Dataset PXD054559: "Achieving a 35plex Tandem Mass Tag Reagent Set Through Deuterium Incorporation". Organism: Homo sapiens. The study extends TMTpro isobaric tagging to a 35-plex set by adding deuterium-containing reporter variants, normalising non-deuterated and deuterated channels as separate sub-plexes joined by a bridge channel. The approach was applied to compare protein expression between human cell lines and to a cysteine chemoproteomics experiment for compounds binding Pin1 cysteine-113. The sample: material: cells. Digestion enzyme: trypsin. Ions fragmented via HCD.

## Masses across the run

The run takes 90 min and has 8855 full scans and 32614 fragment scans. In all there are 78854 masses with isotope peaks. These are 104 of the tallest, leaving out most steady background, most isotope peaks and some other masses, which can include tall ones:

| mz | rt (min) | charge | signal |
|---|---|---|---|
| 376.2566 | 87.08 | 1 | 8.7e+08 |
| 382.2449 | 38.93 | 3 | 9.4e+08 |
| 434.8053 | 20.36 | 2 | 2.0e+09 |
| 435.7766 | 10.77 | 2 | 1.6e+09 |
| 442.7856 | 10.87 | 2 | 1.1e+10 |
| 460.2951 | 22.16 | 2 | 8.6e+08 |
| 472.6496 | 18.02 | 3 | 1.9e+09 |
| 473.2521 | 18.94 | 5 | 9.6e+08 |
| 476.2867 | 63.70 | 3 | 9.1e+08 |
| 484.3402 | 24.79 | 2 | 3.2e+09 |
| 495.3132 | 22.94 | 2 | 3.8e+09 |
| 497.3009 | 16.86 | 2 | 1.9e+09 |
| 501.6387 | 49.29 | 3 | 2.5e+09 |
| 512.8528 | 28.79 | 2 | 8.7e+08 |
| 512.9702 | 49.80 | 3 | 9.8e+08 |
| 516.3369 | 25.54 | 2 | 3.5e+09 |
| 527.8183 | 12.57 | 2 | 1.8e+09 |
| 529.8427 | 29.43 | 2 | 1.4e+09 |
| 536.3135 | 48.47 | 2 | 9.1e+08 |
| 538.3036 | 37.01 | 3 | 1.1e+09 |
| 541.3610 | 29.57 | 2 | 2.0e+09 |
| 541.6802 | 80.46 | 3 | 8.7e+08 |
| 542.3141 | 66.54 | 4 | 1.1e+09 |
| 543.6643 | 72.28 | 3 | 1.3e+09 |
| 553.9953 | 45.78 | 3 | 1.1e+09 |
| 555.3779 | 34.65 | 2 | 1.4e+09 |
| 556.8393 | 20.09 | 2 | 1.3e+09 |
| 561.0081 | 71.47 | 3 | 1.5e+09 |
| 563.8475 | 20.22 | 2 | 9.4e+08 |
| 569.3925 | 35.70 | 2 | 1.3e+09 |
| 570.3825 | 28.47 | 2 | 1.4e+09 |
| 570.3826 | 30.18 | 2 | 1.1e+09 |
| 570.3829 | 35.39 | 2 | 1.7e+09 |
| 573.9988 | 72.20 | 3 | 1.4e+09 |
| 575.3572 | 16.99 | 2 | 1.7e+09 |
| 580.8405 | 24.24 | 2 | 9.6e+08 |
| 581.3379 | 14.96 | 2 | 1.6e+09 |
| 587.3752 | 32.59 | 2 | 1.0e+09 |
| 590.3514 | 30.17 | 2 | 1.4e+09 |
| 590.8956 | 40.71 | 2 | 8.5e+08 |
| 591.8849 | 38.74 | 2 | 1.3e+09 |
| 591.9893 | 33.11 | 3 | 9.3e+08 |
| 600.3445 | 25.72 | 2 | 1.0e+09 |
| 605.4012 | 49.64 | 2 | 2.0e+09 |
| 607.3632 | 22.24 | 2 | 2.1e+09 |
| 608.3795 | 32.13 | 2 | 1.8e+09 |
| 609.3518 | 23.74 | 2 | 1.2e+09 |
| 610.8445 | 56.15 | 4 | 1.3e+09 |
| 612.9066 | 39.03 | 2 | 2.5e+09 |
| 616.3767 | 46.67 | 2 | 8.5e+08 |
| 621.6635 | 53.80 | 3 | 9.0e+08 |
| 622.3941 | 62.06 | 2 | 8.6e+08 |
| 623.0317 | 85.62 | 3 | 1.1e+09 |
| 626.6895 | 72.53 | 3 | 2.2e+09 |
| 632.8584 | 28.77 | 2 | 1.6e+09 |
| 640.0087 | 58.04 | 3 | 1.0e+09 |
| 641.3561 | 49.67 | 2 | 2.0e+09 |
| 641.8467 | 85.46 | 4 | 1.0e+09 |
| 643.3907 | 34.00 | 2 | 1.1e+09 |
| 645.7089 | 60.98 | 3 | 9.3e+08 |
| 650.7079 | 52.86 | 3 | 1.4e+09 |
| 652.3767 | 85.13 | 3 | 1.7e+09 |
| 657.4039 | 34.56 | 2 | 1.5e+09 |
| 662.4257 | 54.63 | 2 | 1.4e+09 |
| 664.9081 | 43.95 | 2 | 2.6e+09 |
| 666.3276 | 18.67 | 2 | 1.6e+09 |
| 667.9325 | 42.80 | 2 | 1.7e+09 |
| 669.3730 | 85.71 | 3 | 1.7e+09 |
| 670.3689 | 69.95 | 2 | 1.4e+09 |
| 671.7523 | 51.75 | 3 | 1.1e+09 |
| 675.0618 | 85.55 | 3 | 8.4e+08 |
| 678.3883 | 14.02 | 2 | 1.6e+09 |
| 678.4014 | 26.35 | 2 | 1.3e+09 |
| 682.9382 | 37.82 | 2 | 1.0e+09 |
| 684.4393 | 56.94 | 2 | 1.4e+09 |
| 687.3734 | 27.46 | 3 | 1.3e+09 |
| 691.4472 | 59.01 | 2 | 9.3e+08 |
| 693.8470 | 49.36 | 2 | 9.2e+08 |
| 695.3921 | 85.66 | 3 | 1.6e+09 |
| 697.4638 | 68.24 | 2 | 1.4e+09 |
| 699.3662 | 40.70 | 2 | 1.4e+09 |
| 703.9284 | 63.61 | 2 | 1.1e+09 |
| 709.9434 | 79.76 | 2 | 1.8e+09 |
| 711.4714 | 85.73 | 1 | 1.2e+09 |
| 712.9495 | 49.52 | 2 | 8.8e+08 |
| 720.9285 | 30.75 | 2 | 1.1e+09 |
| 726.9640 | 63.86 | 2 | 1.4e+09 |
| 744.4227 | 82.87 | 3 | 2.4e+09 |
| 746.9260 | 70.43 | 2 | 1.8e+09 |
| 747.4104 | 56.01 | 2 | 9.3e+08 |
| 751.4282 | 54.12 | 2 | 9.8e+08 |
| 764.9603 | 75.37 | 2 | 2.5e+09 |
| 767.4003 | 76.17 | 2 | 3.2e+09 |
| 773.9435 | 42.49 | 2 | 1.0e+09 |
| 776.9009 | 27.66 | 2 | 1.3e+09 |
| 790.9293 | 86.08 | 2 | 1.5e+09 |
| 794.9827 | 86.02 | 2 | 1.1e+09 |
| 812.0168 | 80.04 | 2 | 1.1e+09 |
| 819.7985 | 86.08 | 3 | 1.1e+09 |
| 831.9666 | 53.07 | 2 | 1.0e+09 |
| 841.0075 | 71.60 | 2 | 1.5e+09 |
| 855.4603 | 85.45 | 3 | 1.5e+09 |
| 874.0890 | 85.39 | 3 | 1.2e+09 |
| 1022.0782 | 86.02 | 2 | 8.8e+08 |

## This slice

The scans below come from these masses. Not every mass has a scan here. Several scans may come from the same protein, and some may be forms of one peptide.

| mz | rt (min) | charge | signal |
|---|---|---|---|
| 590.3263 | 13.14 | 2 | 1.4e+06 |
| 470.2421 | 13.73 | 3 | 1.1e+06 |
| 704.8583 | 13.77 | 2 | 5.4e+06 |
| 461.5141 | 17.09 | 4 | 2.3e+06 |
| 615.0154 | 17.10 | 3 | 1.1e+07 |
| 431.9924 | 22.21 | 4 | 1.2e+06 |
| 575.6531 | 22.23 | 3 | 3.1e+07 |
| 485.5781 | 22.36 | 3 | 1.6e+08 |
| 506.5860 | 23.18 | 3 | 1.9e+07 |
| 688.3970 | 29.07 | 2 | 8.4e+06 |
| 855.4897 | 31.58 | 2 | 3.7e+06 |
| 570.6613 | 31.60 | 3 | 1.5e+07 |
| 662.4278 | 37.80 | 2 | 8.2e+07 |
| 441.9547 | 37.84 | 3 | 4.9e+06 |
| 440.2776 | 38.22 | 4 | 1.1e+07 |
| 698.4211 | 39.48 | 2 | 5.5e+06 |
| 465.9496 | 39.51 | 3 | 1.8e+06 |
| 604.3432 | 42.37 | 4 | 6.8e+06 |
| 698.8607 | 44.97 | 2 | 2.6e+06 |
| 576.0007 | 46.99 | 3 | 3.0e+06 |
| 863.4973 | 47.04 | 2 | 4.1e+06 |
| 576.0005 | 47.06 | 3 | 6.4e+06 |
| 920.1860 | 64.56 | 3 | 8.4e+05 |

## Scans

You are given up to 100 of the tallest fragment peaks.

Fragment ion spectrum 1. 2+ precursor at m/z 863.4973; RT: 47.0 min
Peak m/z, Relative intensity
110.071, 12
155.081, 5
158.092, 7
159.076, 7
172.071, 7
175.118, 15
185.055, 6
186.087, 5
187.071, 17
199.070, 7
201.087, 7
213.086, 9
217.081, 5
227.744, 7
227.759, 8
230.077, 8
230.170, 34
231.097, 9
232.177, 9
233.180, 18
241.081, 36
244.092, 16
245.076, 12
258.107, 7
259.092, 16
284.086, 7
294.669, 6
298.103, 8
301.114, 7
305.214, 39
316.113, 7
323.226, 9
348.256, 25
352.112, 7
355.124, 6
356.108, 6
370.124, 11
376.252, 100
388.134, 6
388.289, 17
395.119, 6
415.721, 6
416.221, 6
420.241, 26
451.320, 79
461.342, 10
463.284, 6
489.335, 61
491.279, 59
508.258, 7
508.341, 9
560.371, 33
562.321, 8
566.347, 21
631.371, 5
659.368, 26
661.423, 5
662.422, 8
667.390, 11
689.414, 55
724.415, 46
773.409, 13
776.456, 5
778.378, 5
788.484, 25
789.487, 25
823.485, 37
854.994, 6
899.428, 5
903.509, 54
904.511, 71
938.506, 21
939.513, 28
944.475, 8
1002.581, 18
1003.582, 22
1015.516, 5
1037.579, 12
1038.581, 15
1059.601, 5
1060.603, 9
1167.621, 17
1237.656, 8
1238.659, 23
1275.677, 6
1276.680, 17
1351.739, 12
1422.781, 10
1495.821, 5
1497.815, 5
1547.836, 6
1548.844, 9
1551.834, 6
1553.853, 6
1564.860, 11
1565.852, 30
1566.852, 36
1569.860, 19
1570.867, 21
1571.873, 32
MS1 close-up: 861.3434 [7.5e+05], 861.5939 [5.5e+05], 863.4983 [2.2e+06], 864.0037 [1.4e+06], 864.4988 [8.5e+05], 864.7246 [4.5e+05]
Peak identities:
tag ion	305.214
a1	348.256
b1	376.252
y1	451.320
a2	461.342
b2	489.335
b3	560.371
y2	566.347
a4	661.423
y3	667.390
b4	689.414
y4	724.415
b5	788.484
b5 M+1	789.487
y5	823.485
b6	903.509
y6	938.506
b7	1002.581
b7 M+1	1003.582
y7	1037.579
y7 M+1	1038.581
b8	1059.601
y9	1237.656
b10	1275.677
Proposed sequence: [TMTpro]-AIAEVDVGTDK[TMTpro]
Match confidence: very strong, 99%

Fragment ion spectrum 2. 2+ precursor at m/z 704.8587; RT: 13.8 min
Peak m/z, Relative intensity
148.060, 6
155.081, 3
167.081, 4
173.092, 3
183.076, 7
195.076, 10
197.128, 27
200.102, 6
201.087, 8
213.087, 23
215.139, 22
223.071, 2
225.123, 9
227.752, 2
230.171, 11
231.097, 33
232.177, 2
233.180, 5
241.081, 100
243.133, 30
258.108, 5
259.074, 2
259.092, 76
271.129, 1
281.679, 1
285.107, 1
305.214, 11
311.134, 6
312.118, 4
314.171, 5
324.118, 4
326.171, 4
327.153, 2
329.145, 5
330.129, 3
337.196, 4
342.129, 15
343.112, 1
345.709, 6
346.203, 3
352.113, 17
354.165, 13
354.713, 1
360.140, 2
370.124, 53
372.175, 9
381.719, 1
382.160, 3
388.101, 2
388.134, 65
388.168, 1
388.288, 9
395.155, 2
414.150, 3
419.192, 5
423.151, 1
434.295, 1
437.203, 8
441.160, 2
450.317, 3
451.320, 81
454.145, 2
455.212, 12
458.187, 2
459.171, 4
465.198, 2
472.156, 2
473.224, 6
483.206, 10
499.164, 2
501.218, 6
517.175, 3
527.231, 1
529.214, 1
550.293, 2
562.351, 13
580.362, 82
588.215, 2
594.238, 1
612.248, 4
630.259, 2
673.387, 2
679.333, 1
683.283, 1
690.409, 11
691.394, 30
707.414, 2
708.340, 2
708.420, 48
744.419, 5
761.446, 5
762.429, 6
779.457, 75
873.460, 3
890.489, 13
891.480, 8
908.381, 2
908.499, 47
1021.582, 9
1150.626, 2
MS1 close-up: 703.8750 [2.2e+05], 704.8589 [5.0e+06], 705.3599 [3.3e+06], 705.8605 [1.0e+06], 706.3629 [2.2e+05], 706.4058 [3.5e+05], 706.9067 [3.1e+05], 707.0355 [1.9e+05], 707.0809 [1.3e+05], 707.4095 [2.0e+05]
Peak identities:
int(EA-28)	173.092
int(EA-18)	183.076
int(AQ)	200.102
int(EA)	201.087
int(EI-28)	215.139
int(EI-18)	225.123
a2	231.097
b2-18	241.081
int(EI)	243.133
int(QE)	258.108
b2	259.092
tag ion	305.214
int(EAQ-18)	311.134
int(IEA)	314.171
int(EAQ)	329.145
int(EEI-18)	354.165
a3	360.140
b3-18	370.124
int(EEI)	372.175
y4-17(2+)	381.719
b3	388.134
y1-17	434.295
y1	451.320
int(EAQE)	458.187
a4	473.224
b4-18	483.206
b4	501.218
y2-18	562.351
y2	580.362
b5-18	612.248
b5	630.259
b6-18	683.283
y3-18	690.409
y3-17	691.394
y3	708.420
y4-18	761.446
y4-17	762.429
y4	779.457
y5-18	890.489
y5-17	891.480
y5	908.499
y6	1021.582
y7	1150.626
Proposed sequence: EEEIEAQEK[TMTpro]
Match confidence: very strong, 99%

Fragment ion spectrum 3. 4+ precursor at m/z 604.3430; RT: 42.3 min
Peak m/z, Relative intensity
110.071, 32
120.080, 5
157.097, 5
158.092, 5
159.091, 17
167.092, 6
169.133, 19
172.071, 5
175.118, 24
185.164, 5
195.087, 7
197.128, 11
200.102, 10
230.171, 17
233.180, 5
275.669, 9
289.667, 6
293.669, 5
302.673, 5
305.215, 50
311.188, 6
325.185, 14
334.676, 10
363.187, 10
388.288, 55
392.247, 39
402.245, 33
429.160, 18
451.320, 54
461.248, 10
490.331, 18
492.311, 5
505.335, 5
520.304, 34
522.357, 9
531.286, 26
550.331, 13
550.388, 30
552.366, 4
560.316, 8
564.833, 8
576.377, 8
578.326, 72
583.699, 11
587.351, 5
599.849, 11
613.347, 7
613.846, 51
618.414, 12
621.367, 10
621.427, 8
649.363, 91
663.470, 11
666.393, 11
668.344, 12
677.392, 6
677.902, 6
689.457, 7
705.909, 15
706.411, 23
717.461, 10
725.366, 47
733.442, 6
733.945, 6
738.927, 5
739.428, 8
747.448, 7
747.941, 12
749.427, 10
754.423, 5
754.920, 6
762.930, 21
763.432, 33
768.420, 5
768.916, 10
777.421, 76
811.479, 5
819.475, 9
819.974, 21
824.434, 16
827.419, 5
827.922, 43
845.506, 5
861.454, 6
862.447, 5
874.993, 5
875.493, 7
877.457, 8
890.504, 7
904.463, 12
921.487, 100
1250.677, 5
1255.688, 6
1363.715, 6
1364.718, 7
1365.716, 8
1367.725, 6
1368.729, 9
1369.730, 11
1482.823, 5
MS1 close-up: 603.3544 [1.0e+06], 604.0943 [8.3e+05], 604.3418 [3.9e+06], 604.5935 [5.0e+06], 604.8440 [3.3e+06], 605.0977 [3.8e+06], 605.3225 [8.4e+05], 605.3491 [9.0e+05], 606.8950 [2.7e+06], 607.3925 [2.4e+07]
Peak identities:
H immonium	110.071
int(VG)	157.097
y1-17	158.092
W immonium	159.091
int(GH-28)	167.092
int(PV-28)	169.133
int(NG)	172.071
y1	175.118
int(GH)	195.087
int(PV)	197.128
int(AQ)	200.102
tag ion	305.215
y6(2+)	334.676
y7(2+)	363.187
b1	392.247
y4	402.245
y9(2+)	461.248
int(GK[TMTpro])	490.331
y5	531.286
a2	550.331
b2-18	560.316
b2	578.326
a3	621.367
b3	649.363
y6	668.344
y10(2+)	677.392
y11(2+)	705.909
y11(2+) M+1	706.411
int(LNGK[TMTpro])	717.461
y7	725.366
b8-17(2+)	738.927
b8-17(2+) M+1	739.428
a4	749.427
y12-17(2+)	754.423
y12-17(2+) M+1	754.920
y12(2+)	762.930
y12(2+) M+1	763.432
b4	777.421
y13(2+)	819.475
y8	824.434
b10(2+)	845.506
y14-17(2+)	874.993
y14-17(2+) M+1	875.493
b5	890.504
y9-17	904.463
y9	921.487
Proposed sequence: [TMTpro]-SWAQLNGK[TMTpro]PVGHEGGLR
Match confidence: very strong, 99%

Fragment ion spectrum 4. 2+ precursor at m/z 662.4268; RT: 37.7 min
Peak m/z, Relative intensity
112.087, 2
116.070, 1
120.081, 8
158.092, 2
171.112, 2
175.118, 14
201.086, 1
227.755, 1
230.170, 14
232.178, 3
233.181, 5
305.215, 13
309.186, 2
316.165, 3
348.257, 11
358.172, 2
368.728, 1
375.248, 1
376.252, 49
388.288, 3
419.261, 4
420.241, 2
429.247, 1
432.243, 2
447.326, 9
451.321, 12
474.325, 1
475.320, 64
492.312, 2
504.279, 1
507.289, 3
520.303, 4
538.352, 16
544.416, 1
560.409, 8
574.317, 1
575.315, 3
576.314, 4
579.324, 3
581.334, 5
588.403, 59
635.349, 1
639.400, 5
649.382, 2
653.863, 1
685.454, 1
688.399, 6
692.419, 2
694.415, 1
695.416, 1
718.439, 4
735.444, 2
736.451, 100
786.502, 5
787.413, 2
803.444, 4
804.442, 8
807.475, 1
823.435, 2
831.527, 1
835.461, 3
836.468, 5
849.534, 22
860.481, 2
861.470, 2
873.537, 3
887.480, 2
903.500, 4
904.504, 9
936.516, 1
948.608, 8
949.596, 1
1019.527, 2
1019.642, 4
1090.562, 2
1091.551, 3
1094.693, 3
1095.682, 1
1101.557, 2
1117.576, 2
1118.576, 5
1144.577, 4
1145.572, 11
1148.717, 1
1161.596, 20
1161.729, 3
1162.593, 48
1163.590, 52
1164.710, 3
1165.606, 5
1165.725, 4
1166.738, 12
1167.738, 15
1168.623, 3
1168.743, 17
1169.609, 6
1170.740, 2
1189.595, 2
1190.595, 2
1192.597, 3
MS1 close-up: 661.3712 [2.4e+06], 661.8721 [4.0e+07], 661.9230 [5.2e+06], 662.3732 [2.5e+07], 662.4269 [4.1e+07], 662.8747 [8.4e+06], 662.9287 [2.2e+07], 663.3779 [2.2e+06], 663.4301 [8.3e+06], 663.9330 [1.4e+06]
Peak identities:
tag ion	305.215
a1	348.257
y4(2+)	368.728
b1	376.252
a2	447.326
y1	451.321
b2	475.320
y2	538.352
a3	560.409
b3	588.403
y3	639.400
b4	685.454
y4-18	718.439
y4	736.451
b5	786.502
y5-18	831.527
y5	849.534
b6	873.537
y6	948.608
Proposed sequence: [TMTpro]-AVLPTSK[TMTpro]
Match confidence: very strong, 99%

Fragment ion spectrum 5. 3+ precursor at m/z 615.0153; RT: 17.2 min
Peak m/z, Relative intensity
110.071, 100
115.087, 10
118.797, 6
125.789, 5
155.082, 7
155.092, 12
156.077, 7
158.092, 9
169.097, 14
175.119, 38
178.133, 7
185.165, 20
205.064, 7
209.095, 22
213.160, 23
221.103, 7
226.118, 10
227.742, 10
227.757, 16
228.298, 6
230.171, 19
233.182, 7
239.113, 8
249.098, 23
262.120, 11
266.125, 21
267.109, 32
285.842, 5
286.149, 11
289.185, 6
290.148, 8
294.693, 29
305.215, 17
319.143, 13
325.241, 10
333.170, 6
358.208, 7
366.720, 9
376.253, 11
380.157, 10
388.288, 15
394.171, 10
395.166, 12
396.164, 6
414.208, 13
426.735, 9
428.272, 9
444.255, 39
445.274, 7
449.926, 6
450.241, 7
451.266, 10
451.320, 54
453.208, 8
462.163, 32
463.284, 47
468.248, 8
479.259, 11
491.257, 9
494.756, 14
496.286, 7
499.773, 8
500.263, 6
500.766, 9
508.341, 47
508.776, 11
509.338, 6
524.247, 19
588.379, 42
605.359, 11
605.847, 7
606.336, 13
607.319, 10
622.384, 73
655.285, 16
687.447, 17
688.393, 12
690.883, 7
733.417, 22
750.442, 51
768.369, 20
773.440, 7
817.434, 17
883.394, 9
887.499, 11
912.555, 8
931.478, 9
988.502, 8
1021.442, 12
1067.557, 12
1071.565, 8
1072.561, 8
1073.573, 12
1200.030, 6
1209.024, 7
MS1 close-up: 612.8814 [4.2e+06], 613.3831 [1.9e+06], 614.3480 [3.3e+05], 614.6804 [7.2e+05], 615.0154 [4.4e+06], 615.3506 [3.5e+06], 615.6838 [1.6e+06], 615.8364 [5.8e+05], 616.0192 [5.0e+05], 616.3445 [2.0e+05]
Peak identities:
H immonium	110.071
int(GPA)	226.118
y2(2+)	294.693
tag ion	305.215
b1	376.253
y5(2+)	428.272
b2-18	445.274
y1	451.320
b2	463.284
y2	588.379
y3	687.447
b4	688.393
y10(2+)	690.883
b5	817.434
y6	912.555
b6	931.478
b7	988.502
Proposed sequence: [TMTpro]-ASPQENGPAVHK[TMTpro]
Match confidence: very strong, 99%

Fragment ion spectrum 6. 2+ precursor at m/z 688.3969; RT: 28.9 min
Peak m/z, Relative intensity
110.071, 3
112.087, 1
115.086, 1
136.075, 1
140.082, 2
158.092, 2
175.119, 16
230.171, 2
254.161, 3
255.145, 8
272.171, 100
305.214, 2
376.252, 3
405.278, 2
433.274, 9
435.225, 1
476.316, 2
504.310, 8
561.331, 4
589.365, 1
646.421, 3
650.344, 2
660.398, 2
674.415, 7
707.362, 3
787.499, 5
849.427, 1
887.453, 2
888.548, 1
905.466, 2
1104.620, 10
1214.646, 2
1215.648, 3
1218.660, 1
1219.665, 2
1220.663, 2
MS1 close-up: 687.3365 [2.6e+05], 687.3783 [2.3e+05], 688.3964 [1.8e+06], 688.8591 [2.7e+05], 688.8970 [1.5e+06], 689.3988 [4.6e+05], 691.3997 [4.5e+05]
Peak identities:
R-17 immonium	112.087
y1-17	158.092
y1	175.119
y2-18	254.161
y2-17	255.145
y2	272.171
tag ion	305.214
a1	405.278
b1	433.274
a2	476.316
b2	504.310
b3	561.331
a4	646.421
b4	674.415
b5	787.499
b6	888.548
b8	1104.620
Proposed sequence: [TMTpro]-QAGLLTTDPR
Match confidence: very strong, 99%

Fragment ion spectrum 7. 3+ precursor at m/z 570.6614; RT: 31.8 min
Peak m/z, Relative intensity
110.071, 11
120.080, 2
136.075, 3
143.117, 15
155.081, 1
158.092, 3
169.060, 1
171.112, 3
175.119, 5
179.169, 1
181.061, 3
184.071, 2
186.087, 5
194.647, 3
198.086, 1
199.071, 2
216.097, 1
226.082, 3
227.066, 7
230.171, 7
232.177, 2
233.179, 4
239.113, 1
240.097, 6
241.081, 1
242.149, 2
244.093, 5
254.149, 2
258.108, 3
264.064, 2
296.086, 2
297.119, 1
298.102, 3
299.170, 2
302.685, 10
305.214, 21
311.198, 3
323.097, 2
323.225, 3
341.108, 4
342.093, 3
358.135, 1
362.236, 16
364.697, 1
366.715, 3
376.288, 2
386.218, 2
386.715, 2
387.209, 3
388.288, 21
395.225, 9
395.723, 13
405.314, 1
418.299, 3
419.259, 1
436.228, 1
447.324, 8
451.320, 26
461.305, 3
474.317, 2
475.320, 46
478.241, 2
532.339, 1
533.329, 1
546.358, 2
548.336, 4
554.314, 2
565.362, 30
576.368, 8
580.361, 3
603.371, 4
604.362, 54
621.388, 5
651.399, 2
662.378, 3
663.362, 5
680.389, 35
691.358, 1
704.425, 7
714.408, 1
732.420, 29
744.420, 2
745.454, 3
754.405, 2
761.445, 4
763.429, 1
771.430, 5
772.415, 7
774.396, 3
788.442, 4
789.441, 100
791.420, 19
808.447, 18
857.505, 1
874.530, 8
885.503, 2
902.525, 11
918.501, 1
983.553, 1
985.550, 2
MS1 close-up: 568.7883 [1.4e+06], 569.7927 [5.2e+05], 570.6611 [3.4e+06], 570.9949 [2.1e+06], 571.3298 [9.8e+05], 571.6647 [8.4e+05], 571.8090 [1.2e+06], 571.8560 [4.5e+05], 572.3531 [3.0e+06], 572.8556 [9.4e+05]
Peak identities:
int(GI-28)	143.117
int(QG-28)	158.092
int(GI)	171.112
int(QG)	186.087
int(QD-28)	216.097
int(EQ-18)	240.097
int(IQ)	242.149
int(QD)	244.093
int(EQ)	258.108
int(QGI)	299.170
tag ion	305.214
int(QDN)	358.135
b1	362.236
y4-18(2+)	395.723
a2	447.324
y1	451.320
b2	475.320
y2-17	548.336
y2	565.362
a3	576.368
b3	604.362
y3-18	662.378
y3-17	663.362
y3	680.389
a4	704.425
b4-18	714.408
b4	732.420
a5	761.445
b5-18	771.430
b5-17	772.415
b5	789.441
y4-17	791.420
y4	808.447
a6	874.530
b6-17	885.503
b6	902.525
Proposed sequence: [TMTpro]-GLEQGIQDNK[TMTpro]
Match confidence: very strong, 99%

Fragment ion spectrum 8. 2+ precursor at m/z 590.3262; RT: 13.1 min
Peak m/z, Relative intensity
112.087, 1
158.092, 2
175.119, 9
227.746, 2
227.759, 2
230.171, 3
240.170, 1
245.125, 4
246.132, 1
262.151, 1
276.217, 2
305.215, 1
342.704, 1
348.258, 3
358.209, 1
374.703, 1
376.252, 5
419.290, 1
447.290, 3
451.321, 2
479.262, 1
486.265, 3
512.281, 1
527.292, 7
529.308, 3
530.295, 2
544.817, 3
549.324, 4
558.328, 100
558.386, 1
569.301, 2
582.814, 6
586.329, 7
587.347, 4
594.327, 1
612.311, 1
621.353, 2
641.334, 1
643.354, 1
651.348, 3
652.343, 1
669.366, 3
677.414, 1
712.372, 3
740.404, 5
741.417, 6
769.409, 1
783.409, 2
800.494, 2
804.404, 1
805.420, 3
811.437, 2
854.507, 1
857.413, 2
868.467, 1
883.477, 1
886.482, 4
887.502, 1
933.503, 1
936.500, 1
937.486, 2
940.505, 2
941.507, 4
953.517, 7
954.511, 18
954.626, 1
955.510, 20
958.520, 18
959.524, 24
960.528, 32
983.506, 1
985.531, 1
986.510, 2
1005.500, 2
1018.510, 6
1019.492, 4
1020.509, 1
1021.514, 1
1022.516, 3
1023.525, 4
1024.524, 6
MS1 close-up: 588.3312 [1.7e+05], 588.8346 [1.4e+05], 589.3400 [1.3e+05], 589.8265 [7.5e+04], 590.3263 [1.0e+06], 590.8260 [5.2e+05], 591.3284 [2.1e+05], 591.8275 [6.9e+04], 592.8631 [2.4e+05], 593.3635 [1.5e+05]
Peak identities:
R-17 immonium	112.087
y1-17	158.092
y1	175.119
y2-17	245.125
y2	262.151
tag ion	305.215
a1	348.258
y3-17	358.209
b1	376.252
a2	419.290
b2	447.290
y5-17	512.281
y5	529.308
prec-64(2+)	558.328
y6-17	569.301
y6	586.329
b4-64	587.347
b3	594.327
b4	651.348
y7-64	669.366
y8-64	740.404
b6-64	741.417
y8	804.404
b6	805.420
b7-64	854.507
Proposed sequence: [TMTpro]-AAM[Oxidation]GPGISR
Match confidence: strong, 90%

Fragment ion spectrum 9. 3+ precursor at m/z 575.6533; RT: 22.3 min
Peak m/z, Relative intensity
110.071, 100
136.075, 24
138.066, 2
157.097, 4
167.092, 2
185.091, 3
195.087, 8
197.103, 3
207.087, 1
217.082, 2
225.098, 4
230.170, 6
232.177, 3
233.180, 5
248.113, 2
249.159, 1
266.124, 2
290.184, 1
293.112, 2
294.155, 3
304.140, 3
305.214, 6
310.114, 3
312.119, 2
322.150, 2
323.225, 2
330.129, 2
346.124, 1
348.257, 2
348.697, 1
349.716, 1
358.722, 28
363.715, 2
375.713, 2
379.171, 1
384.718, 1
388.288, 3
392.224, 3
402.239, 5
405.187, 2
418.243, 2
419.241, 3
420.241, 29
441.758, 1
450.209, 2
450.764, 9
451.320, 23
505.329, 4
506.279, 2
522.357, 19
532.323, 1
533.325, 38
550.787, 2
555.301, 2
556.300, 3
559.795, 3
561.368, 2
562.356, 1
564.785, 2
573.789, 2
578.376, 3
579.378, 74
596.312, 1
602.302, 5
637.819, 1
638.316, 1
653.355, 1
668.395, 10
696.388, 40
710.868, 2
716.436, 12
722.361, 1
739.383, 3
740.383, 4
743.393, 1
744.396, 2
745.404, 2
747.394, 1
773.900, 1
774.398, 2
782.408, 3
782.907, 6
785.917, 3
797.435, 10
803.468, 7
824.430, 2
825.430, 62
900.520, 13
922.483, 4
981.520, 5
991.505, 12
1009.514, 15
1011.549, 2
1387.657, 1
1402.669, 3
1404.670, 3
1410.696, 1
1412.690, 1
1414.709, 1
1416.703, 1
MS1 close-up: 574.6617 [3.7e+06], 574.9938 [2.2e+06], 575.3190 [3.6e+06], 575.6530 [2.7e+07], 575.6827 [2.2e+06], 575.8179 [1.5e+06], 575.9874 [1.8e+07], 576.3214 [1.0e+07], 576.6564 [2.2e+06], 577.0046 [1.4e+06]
Peak identities:
H immonium	110.071
Y immonium	136.075
int(PS-28)	157.097
int(HG-28)	167.092
int(PS)	185.091
int(HG)	195.087
int(SH-28)	197.103
int(SH-18)	207.087
int(SH)	225.098
int(HGA)	266.124
int(YE)	293.112
int(PSH-18)	304.140
tag ion	305.214
int(PSH)	322.150
y4(2+)	358.722
int(PSHG)	379.171
y5(2+)	402.239
b1	420.241
y6-18(2+)	441.758
int(PSHGA)	450.209
y6(2+)	450.764
y1	451.320
a2	505.329
y7-18(2+)	506.279
y2	522.357
b2	533.325
y3-18	561.368
y3-17	562.356
b7-18(2+)	564.785
b7(2+)	573.789
y3	579.378
b8(2+)	602.302
b9(2+)	637.819
b9(2+) M+1	638.316
y9(2+)	653.355
a3	668.395
b3	696.388
y4	716.436
a4	797.435
y5	803.468
b4	825.430
y6	900.520
b5	922.483
a6	981.520
b6-18	991.505
b6	1009.514
y7-18	1011.549
Proposed sequence: [TMTpro]-DLYEPSHGAK[TMTpro]
Match confidence: very strong, 99%

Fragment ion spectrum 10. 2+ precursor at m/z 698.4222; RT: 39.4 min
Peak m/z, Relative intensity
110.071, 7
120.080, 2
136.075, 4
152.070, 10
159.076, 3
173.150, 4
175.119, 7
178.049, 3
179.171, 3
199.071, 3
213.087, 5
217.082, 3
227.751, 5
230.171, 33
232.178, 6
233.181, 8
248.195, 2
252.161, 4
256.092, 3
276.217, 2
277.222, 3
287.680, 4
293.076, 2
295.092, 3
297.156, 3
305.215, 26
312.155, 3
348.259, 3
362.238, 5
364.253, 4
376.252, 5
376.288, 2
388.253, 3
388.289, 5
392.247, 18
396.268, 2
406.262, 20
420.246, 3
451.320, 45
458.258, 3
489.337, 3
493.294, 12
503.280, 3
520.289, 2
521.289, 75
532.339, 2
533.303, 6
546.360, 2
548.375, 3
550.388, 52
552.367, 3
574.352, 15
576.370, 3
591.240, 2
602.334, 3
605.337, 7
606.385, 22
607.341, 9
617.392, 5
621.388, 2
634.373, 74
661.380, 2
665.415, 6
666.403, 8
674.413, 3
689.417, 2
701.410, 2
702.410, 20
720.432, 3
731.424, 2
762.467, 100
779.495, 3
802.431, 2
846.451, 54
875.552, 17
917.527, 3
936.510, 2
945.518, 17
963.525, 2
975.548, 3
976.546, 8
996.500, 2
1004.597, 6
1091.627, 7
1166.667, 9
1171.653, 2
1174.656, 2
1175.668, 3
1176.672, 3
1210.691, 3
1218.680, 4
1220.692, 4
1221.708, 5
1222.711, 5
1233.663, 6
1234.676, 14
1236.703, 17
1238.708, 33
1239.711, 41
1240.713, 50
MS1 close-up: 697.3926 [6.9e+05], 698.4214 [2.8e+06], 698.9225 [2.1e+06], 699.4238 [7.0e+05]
Peak identities:
int(PD)	213.087
tag ion	305.215
int(PDV)	312.155
a1	364.253
b1	392.247
y1	451.320
a2	493.294
b2-18	503.280
b2	521.289
y2	550.388
b3	634.373
y3	665.415
prec-18(2+)	689.417
b4	731.424
y4	762.467
b5	846.451
y5	875.552
a6	917.527
b6	945.518
y6	1004.597
Proposed sequence: [TMTpro]-SELPDVK[TMTpro]
Match confidence: very strong, 99%

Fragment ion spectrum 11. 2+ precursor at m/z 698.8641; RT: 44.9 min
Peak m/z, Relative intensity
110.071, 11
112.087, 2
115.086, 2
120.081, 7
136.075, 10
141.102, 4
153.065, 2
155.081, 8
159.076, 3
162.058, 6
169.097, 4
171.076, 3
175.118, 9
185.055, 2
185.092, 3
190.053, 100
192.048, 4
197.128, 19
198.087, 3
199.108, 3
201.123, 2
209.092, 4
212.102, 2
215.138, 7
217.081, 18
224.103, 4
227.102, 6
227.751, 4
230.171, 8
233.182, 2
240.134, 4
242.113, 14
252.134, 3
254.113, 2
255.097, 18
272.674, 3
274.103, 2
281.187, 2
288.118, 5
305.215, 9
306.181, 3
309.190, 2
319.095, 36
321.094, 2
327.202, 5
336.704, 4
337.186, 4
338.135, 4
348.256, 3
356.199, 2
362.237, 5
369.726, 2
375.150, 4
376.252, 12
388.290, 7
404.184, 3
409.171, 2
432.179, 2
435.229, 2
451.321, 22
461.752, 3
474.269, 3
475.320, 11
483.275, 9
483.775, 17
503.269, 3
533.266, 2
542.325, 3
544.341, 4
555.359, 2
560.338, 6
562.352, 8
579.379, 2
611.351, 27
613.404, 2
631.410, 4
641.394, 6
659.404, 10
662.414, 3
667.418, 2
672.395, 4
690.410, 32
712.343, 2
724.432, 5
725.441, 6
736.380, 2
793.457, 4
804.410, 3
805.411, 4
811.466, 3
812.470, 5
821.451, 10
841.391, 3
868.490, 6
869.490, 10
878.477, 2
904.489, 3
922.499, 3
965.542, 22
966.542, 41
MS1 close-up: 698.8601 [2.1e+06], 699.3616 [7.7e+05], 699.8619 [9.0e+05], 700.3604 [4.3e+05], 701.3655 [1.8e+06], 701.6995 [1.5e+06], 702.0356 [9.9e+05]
Peak identities:
a1	162.058
b1	190.053
int(PGS-18)	224.103
int(PGS)	242.113
b2-64	255.097
tag ion	305.215
b2	319.095
a3	404.184
b3	432.179
y1	451.321
y6-18(2+)	474.269
y6(2+)	483.275
y2	611.351
y3	724.432
y4-18	793.457
y4	811.466
y5	868.490
y6	965.542
Proposed sequence: [Acetyl]-M[Oxidation]EIPGSLC[Carbamidomethyl]K[TMTpro]
Match confidence: strong, 90%

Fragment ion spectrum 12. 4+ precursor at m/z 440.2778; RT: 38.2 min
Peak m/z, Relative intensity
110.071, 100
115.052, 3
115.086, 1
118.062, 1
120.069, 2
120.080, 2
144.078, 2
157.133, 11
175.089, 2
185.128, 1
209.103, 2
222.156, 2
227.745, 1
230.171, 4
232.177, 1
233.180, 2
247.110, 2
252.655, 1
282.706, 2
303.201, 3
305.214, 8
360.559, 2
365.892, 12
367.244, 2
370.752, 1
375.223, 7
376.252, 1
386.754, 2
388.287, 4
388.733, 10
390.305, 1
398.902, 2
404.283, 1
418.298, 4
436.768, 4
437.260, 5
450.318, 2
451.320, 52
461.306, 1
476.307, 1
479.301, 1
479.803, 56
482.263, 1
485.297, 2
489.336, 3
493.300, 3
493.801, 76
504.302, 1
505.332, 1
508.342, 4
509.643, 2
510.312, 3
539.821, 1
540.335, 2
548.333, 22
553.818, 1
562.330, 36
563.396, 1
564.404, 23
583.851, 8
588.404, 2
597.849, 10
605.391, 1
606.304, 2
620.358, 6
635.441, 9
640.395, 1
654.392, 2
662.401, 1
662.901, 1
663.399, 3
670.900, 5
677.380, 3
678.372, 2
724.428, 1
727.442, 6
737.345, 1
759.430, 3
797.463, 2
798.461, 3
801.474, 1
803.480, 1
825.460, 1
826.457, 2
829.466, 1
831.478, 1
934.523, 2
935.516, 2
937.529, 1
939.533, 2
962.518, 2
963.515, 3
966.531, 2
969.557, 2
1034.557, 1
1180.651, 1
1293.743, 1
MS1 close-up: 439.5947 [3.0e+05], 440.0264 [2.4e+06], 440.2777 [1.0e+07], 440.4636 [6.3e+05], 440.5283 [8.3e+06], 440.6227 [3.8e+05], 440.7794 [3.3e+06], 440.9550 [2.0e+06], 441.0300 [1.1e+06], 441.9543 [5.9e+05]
Peak identities:
H immonium	110.071
int(AL-28)	157.133
int(AL)	185.128
int(HA)	209.103
y2(2+)	282.706
tag ion	305.214
int(RPL)	367.244
b7(3+)	375.223
y4(2+)	386.754
b4(2+)	388.733
a1	390.305
b8(3+)	398.902
b1	418.298
b5(2+)	437.260
y1	451.320
b6(2+)	493.801
int(RPLH)	504.302
b2	505.332
b7-17(2+)	553.818
b7(2+)	562.330
y2	564.404
b8(2+)	597.849
b3	620.358
y3	635.441
b9(2+)	654.392
y9(2+)	670.900
b4-17	759.430
Proposed sequence: [TMTpro]-LSDRPLHALK[TMTpro]
Match confidence: very strong, 99%

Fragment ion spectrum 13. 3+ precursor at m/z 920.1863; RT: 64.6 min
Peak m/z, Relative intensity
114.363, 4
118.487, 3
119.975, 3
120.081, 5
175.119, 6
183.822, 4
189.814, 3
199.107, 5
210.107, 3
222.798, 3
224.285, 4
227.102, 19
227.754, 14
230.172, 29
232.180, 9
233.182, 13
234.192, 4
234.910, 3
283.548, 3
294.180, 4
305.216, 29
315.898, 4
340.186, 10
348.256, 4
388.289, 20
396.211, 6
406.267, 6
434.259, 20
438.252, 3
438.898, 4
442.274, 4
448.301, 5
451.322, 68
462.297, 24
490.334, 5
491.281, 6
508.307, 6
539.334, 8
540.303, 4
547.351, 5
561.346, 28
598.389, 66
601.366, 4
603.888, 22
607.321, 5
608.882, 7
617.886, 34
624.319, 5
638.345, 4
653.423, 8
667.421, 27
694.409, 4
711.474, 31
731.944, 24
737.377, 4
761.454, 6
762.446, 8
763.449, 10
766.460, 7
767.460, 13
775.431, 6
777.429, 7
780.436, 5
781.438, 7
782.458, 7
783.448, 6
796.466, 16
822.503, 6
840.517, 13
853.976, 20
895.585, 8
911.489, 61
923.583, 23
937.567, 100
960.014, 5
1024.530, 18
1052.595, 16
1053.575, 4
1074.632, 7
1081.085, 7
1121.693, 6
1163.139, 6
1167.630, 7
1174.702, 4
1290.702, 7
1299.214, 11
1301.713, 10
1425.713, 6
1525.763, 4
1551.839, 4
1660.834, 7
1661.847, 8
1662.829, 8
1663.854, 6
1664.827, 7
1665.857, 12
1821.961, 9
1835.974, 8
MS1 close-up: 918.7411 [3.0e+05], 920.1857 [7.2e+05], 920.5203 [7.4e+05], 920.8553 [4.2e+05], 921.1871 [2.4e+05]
Peak identities:
F immonium	120.081
int(PT)	199.107
int(PE)	227.102
tag ion	305.216
int(PEL)	340.186
a1	406.267
b1	434.259
y1	451.322
b3(2+)	462.297
int(GK[TMTpro])	490.334
b2	491.281
int(PTIVE)	540.303
b5(2+)	561.346
y2	598.389
b6-18(2+)	608.882
b6(2+)	617.886
b7(2+)	667.421
y3	711.474
b8(2+)	731.944
b9(2+)	796.466
y4-18	822.503
y4	840.517
b10(2+)	853.976
a3	895.585
b11(2+)	911.489
b3	923.583
y5	937.567
b12(2+)	960.014
b13(2+)	1024.530
y6	1052.595
b14(2+)	1081.085
b5	1121.693
y15(2+)	1163.139
y7	1167.630
y9	1425.713
b11	1821.961
y13	1835.974
Proposed sequence: [TMTpro]-EGK[TMTpro]PTIVEEDDPELFK[TMTpro]
Match confidence: very strong, 99%

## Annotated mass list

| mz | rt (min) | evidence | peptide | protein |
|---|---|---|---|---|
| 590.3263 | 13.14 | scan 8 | [TMTpro]-AAM[Oxidation]GPGISR | PGM2 |
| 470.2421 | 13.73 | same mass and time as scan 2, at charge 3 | EEEIEAQEK[TMTpro] | DNAJC8 |
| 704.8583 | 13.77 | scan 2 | EEEIEAQEK[TMTpro] | DNAJC8 |
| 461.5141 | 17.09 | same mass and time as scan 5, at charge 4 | [TMTpro]-ASPQENGPAVHK[TMTpro] | PRRC2B |
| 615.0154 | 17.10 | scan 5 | [TMTpro]-ASPQENGPAVHK[TMTpro] | PRRC2B |
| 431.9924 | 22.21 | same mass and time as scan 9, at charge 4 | [TMTpro]-DLYEPSHGAK[TMTpro] | PAPSS1 |
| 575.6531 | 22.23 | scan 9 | [TMTpro]-DLYEPSHGAK[TMTpro] | PAPSS1 |
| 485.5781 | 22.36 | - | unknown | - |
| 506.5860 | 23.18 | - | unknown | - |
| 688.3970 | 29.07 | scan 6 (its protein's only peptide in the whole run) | [TMTpro]-QAGLLTTDPR | MRPS9 (rests on one peptide) |
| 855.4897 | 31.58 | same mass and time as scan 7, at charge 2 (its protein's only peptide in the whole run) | [TMTpro]-GLEQGIQDNK[TMTpro] | MAN2A1 (rests on one peptide) |
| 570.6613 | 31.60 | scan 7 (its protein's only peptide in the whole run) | [TMTpro]-GLEQGIQDNK[TMTpro] | MAN2A1 (rests on one peptide) |
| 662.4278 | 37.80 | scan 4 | [TMTpro]-AVLPTSK[TMTpro] | PGM2 |
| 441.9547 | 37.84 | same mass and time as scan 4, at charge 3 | [TMTpro]-AVLPTSK[TMTpro] | PGM2 |
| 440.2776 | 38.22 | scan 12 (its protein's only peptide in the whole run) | [TMTpro]-LSDRPLHALK[TMTpro] | RAI1 (rests on one peptide) |
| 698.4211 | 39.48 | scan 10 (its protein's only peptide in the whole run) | [TMTpro]-SELPDVK[TMTpro] | VPS13A (rests on one peptide) |
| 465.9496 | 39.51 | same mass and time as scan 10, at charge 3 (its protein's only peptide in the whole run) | [TMTpro]-SELPDVK[TMTpro] | VPS13A (rests on one peptide) |
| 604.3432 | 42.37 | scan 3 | [TMTpro]-SWAQLNGK[TMTpro]PVGHEGGLR | PRRC2B |
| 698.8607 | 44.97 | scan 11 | [Acetyl]-M[Oxidation]EIPGSLC[Carbamidomethyl]K[TMTpro] | PAPSS1 |
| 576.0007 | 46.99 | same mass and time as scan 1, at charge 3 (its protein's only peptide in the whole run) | [TMTpro]-AIAEVDVGTDK[TMTpro] | POLR2M (rests on one peptide) |
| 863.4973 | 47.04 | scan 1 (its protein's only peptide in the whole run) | [TMTpro]-AIAEVDVGTDK[TMTpro] | POLR2M (rests on one peptide) |
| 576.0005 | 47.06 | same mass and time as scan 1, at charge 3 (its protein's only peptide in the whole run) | [TMTpro]-AIAEVDVGTDK[TMTpro] | POLR2M (rests on one peptide) |
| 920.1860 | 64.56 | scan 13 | [TMTpro]-EGK[TMTpro]PTIVEEDDPELFK[TMTpro] | DNAJC8 |

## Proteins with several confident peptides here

- Scans 2 and 13: 2 peptides of DnaJ homolog subfamily C member 8 (DNAJC8, O75937). These scans cover residues 144-159 and 193-201 of its 253 residues.
- Scans 3 and 5: 2 peptides of Protein PRRC2B (PRRC2B, Q5JSZ5). These scans cover residues 143-159 and 562-573 of its 2229 residues.
- Scans 4 and 8: 2 peptides of Phosphopentomutase (PGM2, Q96G03). These scans cover residues 64-72 and 534-540 of its 612 residues.
- Scans 9 and 11: 2 peptides of Bifunctional 3'-phosphoadenosine 5'-phosphosulfate synthase 1 (PAPSS1, O43252). These scans cover residues 1-9 and 535-544 of its 624 residues.